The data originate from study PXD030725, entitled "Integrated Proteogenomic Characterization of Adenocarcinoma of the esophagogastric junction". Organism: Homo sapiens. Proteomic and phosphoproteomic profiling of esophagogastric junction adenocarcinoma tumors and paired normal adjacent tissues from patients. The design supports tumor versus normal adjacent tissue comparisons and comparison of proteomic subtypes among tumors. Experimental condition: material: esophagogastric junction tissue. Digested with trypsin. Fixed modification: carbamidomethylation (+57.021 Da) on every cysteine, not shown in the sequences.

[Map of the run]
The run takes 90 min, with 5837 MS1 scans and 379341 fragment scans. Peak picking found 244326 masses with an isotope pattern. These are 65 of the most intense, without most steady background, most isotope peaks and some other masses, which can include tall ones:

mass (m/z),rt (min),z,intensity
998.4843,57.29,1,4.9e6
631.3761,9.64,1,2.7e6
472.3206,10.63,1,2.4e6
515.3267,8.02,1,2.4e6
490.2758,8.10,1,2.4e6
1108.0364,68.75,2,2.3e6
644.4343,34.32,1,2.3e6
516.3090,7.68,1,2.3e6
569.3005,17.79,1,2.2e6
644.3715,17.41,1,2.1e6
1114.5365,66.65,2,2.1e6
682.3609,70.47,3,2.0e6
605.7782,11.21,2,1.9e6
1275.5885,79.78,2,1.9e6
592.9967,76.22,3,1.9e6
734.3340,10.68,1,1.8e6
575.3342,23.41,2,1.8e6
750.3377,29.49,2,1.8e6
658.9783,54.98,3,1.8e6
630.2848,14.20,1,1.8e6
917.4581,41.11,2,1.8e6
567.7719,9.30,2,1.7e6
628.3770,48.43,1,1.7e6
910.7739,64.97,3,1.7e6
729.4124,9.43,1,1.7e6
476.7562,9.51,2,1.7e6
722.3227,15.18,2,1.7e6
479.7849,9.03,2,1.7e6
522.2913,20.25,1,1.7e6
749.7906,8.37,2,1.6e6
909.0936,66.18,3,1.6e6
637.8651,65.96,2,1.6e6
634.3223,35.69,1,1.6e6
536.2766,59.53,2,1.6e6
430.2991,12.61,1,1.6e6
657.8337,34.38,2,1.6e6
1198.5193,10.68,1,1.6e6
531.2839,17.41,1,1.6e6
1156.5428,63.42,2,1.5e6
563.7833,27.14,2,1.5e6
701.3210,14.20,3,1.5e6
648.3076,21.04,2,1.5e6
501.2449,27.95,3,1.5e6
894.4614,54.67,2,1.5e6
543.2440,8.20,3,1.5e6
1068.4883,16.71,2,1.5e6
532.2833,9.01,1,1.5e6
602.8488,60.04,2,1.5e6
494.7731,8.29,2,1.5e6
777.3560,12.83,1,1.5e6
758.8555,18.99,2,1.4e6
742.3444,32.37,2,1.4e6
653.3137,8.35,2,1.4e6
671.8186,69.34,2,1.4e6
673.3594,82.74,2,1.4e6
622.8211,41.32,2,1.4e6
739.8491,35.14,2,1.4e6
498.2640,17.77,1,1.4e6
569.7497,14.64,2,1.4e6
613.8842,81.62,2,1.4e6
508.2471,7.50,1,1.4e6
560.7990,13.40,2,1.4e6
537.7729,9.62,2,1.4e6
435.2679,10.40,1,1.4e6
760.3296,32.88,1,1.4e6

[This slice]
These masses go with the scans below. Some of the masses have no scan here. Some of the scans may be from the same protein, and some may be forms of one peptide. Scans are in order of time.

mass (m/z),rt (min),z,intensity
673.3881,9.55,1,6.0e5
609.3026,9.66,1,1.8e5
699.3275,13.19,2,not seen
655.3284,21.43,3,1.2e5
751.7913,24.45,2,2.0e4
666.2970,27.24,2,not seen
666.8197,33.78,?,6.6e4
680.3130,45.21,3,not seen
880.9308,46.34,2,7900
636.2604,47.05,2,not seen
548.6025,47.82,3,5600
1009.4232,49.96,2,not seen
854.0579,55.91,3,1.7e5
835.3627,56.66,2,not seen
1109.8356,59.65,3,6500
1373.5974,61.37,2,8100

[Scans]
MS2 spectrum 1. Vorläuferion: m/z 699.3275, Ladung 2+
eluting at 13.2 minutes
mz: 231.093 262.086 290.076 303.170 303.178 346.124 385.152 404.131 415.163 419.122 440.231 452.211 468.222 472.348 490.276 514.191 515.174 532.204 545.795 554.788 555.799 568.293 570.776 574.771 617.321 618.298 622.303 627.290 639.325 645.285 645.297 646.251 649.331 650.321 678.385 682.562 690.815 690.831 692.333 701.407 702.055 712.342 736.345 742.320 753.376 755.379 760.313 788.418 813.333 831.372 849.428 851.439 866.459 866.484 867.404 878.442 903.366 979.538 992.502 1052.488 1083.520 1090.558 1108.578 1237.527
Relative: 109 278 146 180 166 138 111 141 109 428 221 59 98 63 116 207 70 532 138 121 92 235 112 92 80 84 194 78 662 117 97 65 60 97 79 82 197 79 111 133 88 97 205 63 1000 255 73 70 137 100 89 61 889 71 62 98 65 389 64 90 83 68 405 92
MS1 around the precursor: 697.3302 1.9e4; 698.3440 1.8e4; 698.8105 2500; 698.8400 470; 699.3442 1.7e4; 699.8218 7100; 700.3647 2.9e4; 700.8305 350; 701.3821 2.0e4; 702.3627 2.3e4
Fragment matches:
mz,ion
303.178,y(2)+ +QR
440.231,y(3)+ +H
568.293,y(4)+ +Q
639.325,y(5)+ +A
753.376,y(6)+ +N
866.459,y(7)+ +L
979.538,y(8)+ +L
490.276,y(8)++
1108.578,y(9)+ +E
554.788,y(9)++
290.076,b(2)+ +CE
419.122,b(3)+ +E
532.204,b(4)+ +L
645.285,b(5)+ +L
622.303,y(5)-NH3+
736.345,y(6)-NH3+
849.428,y(7)-NH3+
1090.558,y(9)-H2O+
545.795,y(9)-H2O++
514.191,b(4)-H2O+
627.290,b(5)-H2O+
742.320,b(6)-NH3+
813.333,b(7)-NH3+
262.086,a(2)+
690.815,prec-NH3++
Best match: CEELLNAQHQR - 0.99

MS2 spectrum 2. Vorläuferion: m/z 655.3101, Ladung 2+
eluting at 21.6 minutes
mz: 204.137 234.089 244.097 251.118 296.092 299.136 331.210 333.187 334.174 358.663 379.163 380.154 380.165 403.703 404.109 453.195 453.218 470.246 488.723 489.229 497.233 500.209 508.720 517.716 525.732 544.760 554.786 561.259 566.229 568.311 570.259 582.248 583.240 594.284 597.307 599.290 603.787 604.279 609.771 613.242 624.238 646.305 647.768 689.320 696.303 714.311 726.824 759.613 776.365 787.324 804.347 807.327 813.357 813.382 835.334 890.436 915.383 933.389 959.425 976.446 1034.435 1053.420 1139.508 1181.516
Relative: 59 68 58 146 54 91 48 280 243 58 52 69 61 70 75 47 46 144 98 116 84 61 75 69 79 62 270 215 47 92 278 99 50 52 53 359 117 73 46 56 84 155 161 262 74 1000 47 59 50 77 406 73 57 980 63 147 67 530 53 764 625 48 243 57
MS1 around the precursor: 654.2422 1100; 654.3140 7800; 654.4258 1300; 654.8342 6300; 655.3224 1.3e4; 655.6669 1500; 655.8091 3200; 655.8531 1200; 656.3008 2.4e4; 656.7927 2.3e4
Fragment matches:
mz,ion
333.187,y(3)+ +GTR
470.246,y(4)+ +H
599.290,y(5)+ +E
714.311,y(6)+ +D
813.382,y(7)+ +V
976.446,y(8)+ +Y
488.723,y(8)++
1139.508,y(9)+ +Y
570.259,y(9)++
334.174,b(3)+ +GLY
497.233,b(4)+ +Y
453.218,y(4)-NH3+
696.303,y(6)-H2O+
561.259,y(9)-H2O++
959.425,b(8)-H2O+
508.720,b(9)-H2O++
646.305,prec-H2O++
489.229,y(8)++ M+1
Best match: GLYYVDEHGTR - 0.99

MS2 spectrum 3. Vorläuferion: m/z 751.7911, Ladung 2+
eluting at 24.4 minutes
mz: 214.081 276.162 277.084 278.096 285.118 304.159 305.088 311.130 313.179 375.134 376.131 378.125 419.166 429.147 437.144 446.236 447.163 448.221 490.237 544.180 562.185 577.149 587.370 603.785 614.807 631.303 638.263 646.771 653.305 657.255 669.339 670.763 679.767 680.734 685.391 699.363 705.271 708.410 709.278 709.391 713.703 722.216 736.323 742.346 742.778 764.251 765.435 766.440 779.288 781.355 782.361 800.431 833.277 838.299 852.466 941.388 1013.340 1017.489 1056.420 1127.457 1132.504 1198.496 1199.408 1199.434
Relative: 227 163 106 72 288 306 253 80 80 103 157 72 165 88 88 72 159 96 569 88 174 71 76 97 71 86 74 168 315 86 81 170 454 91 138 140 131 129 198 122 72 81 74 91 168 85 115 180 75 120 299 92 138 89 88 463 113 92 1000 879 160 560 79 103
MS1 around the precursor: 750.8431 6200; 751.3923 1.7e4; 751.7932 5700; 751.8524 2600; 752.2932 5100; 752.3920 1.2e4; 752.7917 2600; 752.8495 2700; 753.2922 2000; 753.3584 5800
Fragment matches:
mz,ion
304.159,y(2)+ +ER
490.237,y(3)+ +W
653.305,y(4)+ +Y
781.355,y(5)+ +Q
941.388,y(6)+ +C
1056.420,y(7)+ +D
1127.457,y(8)+ +A
1198.496,y(9)+ +A
679.767,y(10)++ +C
305.088,b(3)+ +SGC
376.131,b(4)+ +A
447.163,b(5)+ +A
562.185,b(6)+ +D
722.216,b(7)+ +C
1013.340,b(9)+ +QY
1199.434,b(10)+ +W
670.763,y(10)-H2O++
429.147,b(5)-H2O+
544.180,b(6)-H2O+
419.166,a(5)+
742.778,prec-H2O++
Best match: SGCAADCQYWER - 0.99

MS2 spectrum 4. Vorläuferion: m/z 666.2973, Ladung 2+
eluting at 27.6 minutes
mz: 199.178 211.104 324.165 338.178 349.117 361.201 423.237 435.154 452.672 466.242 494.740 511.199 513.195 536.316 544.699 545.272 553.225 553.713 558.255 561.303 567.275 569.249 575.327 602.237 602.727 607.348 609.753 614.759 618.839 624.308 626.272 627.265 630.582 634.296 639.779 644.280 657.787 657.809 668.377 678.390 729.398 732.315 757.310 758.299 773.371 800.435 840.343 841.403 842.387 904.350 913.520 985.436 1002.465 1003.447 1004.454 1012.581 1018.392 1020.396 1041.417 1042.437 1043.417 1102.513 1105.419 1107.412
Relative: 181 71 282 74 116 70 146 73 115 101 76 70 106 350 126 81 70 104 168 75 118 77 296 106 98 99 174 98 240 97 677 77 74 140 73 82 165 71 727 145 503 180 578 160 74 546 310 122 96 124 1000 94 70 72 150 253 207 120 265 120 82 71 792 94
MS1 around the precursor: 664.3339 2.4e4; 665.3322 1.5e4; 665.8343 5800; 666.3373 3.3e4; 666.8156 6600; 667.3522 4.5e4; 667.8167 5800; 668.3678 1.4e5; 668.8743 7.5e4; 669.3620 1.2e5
Fragment matches:
mz,ion
338.178,y(2)+ +YR
466.242,y(3)+ +Q
626.272,y(4)+ +C
757.310,y(5)+ +M
904.350,y(6)+ +M[Oxidation]
452.672,y(6)++
1018.392,y(7)+ +N
1105.419,y(8)+ +S
553.225,y(8)++
609.753,y(9)++ +L
840.343,y(6)-CH4SO+
1041.417,y(8)-CH4SO+
544.699,y(8)-NH3++
558.255,b(5)-NH3+
199.178,a(2)+
634.296,prec-CH4SO++
657.787,prec-NH3++
349.117,SNM[Oxidation] internal
Best match: LLSNM[Oxidation]MCQYR - 0.99

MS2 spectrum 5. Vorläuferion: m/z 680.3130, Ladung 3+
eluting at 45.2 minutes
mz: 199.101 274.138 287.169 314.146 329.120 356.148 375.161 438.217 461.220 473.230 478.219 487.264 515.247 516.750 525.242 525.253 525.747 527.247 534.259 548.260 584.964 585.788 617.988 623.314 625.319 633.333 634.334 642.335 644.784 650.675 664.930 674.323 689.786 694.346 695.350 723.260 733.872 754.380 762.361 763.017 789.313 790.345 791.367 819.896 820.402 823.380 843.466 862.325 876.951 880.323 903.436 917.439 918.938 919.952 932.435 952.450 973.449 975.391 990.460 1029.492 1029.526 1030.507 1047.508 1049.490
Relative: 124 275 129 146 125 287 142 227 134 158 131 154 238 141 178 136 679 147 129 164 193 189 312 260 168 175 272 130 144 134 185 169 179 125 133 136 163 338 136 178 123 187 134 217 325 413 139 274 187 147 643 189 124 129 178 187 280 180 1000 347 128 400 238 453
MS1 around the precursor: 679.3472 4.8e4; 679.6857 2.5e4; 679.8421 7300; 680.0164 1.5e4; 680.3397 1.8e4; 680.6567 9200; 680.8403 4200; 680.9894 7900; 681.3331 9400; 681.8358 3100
Fragment matches:
mz,ion
623.314,y(5)+
694.346,y(6)+ +A
823.380,y(7)+ +E
952.450,y(8)+ +E
1049.490,y(9)+ +P
525.253,y(9)++
625.319,y(11)++ +LS
918.938,y(16)++
790.345,b(7)+
903.436,b(8)+ +L
990.460,b(9)+ +S
973.449,b(9)-NH3+
674.323,prec-H2O+++
Best match: DSGYRPNLSPEEAYDLGR - 0.90

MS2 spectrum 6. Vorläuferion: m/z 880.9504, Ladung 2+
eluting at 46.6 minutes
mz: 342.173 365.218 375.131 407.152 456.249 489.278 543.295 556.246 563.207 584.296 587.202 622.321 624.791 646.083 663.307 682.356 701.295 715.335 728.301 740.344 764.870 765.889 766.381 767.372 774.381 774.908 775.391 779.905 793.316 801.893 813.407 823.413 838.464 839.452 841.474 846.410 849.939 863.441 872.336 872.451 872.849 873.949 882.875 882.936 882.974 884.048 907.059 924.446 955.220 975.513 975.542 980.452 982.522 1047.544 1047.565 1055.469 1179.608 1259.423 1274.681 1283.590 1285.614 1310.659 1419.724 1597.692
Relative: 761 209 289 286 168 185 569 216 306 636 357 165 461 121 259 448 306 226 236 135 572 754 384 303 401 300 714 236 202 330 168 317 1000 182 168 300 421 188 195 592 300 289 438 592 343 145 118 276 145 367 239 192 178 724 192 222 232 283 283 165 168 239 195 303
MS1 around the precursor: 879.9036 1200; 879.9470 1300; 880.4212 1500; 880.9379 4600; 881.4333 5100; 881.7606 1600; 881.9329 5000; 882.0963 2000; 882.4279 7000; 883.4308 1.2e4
Fragment matches:
mz,ion
365.218,y(3)+ +AFK
838.464,y(8)+
975.513,y(9)+ +H
1419.724,y(13)+
774.381,y(14)++ +Q
342.173,b(3)+ +NVQ
584.296,b(5)+ +IE
715.335,b(6)+ +M
980.452,b(9)+ +AHG
1283.590,b(12)+ +TTT
Best match: NVQIEMAHGTTTLAFK - 0.99

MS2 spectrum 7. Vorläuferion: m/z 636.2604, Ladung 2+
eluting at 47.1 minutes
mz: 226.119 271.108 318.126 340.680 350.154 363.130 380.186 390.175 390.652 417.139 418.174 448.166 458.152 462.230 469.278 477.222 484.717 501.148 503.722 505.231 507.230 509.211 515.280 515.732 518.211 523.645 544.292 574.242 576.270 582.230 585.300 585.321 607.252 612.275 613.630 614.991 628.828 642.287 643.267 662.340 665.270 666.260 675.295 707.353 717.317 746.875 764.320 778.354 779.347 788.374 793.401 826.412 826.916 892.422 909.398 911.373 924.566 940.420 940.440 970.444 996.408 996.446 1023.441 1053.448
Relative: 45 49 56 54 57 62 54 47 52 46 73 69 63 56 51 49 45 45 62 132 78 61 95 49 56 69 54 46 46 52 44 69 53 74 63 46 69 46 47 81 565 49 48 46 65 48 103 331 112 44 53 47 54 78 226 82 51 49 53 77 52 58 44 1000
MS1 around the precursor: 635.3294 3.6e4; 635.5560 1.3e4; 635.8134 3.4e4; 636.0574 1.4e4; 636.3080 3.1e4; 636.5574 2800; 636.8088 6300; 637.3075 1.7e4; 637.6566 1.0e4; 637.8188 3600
Fragment matches:
mz,ion
505.231,y(4)+
665.270,y(5)+ +C
778.354,y(6)+ +I
909.398,y(7)+ +M
996.446,y(8)+ +S
1053.448,y(9)+ +G
363.130,b(4)+
607.252,b(6)+ +MI
Best match: SMGSMICGWDK - 0.99

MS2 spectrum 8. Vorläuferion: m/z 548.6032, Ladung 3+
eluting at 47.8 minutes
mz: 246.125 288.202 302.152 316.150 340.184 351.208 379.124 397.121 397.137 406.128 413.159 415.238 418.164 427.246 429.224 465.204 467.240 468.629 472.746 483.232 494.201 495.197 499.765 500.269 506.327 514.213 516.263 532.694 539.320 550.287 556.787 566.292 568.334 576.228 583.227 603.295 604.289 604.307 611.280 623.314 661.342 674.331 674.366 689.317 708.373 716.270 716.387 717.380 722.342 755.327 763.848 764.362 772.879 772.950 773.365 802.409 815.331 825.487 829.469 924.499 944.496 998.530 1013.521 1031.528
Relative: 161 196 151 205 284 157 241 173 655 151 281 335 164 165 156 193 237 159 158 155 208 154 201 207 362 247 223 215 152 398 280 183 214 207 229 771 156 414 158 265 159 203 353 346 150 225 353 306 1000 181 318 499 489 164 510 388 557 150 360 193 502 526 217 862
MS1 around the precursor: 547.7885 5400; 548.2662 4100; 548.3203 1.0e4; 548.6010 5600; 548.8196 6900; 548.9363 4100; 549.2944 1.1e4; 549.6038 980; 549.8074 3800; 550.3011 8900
Fragment matches:
mz,ion
603.295,y(4)+
302.152,y(4)++
716.387,y(5)+ +L
829.469,y(6)+ +L
415.238,y(6)++
944.496,y(7)+ +D
472.746,y(7)++
1031.528,y(8)+ +S
516.263,y(8)++
623.314,y(10)++ +DV
772.879,y(13)++ +EST[Dehydrated]
316.150,b(3)+ +VES
514.213,b(5)+ +T[Dehydrated]D
815.331,b(8)+ +VSD
1013.521,y(8)-H2O+
556.787,y(9)-H2O++
764.362,y(13)-NH3++
Best match: VEST[Dehydrated]DVSDLLHQYR - 0.60; alternatively VES[Dehydrated]TDVSDLLHQYR - 0.15; alternatively VE[Dehydrated]STDVSDLLHQYR - 0.10

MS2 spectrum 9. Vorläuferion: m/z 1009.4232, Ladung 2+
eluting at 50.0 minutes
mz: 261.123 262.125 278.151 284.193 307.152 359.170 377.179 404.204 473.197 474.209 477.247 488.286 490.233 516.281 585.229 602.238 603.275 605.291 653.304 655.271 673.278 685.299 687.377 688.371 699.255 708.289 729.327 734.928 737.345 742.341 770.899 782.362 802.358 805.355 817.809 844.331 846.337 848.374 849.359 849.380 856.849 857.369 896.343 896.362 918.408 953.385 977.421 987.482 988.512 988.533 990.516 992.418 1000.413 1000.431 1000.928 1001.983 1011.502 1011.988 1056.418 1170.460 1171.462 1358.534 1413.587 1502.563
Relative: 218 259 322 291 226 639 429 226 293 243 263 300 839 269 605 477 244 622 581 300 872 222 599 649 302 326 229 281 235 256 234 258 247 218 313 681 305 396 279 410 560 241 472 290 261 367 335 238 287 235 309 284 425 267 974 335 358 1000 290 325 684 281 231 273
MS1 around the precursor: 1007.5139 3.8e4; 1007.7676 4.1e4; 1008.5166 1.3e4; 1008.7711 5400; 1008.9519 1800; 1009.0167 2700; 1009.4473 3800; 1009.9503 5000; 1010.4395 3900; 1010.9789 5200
Relative to scan 3, the neutral mass is about 515.26 Da heavier. Shared peaks include scan 3's y(3)+, y(4)+ and y(7)+.
Fragment matches:
mz,ion
490.233,y(3)+ +WER
653.304,y(4)+ +Y
1056.418,y(7)+ +DCQ
1358.534,y(10)+ +CAA
708.289,y(11)++ +G
1502.563,y(12)+ +S
896.343,y(15)++ +GTM
284.193,b(3)+ +LLG
516.281,b(5)+ +TM
699.255,y(11)-H2O++
802.358,b(8)-H2O+
488.286,a(5)+
1000.431,prec-H2O++
1000.928,prec-NH3++
Best match: LLGTMSGCAADCQYWER - 0.99

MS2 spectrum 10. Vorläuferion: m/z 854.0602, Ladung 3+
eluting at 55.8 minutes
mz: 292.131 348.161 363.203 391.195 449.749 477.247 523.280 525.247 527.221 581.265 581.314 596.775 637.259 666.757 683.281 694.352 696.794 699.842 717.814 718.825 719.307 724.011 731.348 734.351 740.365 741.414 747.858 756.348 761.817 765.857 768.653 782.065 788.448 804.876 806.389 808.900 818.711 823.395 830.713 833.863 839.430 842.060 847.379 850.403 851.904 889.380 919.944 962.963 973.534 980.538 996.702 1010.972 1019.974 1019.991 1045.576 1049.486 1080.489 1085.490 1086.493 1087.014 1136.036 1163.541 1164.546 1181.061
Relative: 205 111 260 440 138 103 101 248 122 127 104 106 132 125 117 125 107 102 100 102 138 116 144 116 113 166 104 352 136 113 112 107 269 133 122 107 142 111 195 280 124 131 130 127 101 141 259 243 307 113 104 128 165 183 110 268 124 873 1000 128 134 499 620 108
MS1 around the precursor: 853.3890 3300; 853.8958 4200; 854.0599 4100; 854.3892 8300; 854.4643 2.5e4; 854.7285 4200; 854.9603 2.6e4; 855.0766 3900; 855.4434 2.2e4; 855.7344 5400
Relative to scan 5, this peptide measures about 521.24 Da heavier. Shared peaks include scan 5's y(6)+, y(7)+, y(9)+ and y(9)++.
Fragment matches:
mz,ion
694.352,y(6)+
823.395,y(7)+ +E
1049.486,y(9)+ +PE
525.247,y(9)++
808.900,y(14)++
1019.974,y(18)++
1085.490,y(19)++ +M
1163.541,y(21)++ +GV
292.131,b(3)+ +AYG
391.195,b(4)+ +V
637.259,b(6)+ +MD
756.348,b(14)++
804.876,b(15)++ +P
1010.972,y(18)-H2O++
363.203,a(4)+
Best match: AYGVMDSGYRPNLSPEEAYDLGR - 0.90

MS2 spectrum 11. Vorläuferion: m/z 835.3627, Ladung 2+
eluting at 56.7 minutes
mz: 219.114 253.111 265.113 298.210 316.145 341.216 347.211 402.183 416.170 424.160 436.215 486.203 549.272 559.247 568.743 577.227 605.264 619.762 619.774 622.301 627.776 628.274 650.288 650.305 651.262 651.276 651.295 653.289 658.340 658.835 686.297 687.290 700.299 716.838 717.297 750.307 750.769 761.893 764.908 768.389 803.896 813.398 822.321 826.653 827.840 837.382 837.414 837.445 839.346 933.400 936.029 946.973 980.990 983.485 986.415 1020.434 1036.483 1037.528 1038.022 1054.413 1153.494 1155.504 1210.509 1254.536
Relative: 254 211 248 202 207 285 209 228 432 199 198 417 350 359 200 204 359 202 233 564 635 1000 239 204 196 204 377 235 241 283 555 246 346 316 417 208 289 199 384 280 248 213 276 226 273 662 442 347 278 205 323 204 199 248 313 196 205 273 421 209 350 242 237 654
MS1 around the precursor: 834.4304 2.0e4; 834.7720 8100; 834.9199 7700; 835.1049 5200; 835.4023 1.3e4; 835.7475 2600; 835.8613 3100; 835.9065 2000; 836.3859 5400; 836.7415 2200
Fragment matches:
mz,ion
933.400,y(9)+
1020.434,y(10)+ +S
650.305,b(6)+
1153.494,b(12)+
1254.536,b(13)+ +T
486.203,b(5)-NH3+
622.301,a(6)+
Best match: LSGNMFSTGSGNTYAY - 0.75

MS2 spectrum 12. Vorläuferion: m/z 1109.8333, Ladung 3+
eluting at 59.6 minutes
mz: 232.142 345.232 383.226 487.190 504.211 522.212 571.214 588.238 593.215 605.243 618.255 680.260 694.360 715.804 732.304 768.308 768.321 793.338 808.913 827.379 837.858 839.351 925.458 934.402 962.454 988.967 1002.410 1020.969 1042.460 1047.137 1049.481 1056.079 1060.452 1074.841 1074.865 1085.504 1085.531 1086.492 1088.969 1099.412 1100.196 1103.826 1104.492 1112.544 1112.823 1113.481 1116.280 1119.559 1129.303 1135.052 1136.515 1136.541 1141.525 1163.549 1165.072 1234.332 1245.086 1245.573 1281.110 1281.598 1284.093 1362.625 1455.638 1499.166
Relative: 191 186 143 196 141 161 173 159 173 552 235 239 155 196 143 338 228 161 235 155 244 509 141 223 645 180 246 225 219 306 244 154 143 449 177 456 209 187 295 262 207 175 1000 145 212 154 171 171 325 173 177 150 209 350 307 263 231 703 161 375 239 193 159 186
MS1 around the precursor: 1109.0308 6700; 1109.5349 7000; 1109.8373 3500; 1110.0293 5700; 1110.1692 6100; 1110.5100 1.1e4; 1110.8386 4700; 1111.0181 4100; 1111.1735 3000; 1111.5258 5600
Relative to scan 10, the neutral mass is about 767.32 Da heavier. The peaks in common include scan 10's y(6)+, y(9)+, y(14)++, y(19)++ and y(21)++.
Fragment matches:
mz,ion
232.142,y(2)+ +GR
345.232,y(3)+ +L
694.360,y(6)+ +AYD
1049.481,y(9)+ +PEE
1136.515,y(10)+ +S
808.913,y(14)++
962.454,y(17)++ +SGY
1085.504,y(19)++ +MD
1135.052,y(20)++ +V
1163.549,y(21)++ +G
1245.086,y(22)++ +Y
504.211,b(6)+
605.243,b(7)+ +T
768.321,b(8)+ +Y
839.351,b(9)+ +A
1002.410,b(10)+ +Y
934.402,b(18)++
487.190,b(6)-NH3+
588.238,b(7)-NH3+
1103.826,prec-H2O+++
Best match: STGSGNTYAYGVMDSGYRPNLSPEEAYDLGR - 0.90

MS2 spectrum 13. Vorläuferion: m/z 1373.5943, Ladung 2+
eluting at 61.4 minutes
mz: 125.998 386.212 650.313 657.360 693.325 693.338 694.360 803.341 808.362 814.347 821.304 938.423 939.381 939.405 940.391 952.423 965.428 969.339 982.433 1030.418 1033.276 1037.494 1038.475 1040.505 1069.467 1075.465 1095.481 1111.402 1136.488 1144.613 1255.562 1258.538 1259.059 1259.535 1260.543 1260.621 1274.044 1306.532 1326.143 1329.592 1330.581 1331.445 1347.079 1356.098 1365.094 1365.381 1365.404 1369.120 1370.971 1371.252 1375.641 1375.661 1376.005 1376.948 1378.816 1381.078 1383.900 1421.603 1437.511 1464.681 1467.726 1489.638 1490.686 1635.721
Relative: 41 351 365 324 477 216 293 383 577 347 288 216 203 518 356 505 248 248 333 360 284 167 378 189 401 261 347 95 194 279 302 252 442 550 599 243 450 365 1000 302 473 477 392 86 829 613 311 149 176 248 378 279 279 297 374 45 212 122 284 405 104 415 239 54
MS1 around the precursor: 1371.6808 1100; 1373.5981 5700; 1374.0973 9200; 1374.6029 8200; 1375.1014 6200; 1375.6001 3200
Fragment matches:
mz,ion
386.212,y(3)+ +RPN
693.338,y(6)+ +SGY
808.362,y(7)+ +D
939.405,y(8)+ +M
1038.475,y(9)+ +V
1095.481,y(10)+ +G
1258.538,y(11)+ +Y
1329.592,y(12)+ +A
982.433,b(10)+
1259.059,b(24)++
1136.488,b(12)-NH3+
1365.094,prec-NH3++
Best match: LSGNMFSTGSGNTYAYGVMDSGYRPN - 0.90

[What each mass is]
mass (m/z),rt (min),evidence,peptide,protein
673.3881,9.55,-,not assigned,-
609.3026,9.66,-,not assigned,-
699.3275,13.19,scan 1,CEELLNAQHQR,CCDC91
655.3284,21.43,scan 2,GLYYVDEHGTR,PSMB8
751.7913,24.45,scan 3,SGCAADCQYWER,PSMB8
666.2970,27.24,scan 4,LLSNM[Oxidation]MCQYR,PSMB8
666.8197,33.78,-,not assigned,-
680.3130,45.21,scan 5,DSGYRPNLSPEEAYDLGR,PSMB8
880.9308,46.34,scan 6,NVQIEMAHGTTTLAFK,PSMB8
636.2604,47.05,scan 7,SMGSMICGWDK,PSMB8
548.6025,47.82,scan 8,VEST[Dehydrated]DVSDLLHQYR (site uncertain),PSMB8
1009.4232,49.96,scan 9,LLGTMSGCAADCQYWER,PSMB8
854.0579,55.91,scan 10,AYGVMDSGYRPNLSPEEAYDLGR,PSMB8
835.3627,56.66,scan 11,LSGNMFSTGSGNTYAY (uncertain),"PSMB8, if the peptide is right"
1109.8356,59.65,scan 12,STGSGNTYAYGVMDSGYRPNLSPEEAYDLGR,PSMB8
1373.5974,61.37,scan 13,LSGNMFSTGSGNTYAYGVMDSGYRPN,PSMB8

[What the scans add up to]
- Scans 2, 3, 4, 5, 6, 7, 8, 9, 10, 12 and 13: 11 peptides of Proteasome subunit beta type-8 (PSMB8, P28062). These scans cover residues 64-79, 113-129, 154-163, 168-178, 182-229 and 259-272 of its 276 residues. Scan 11 may belong here too.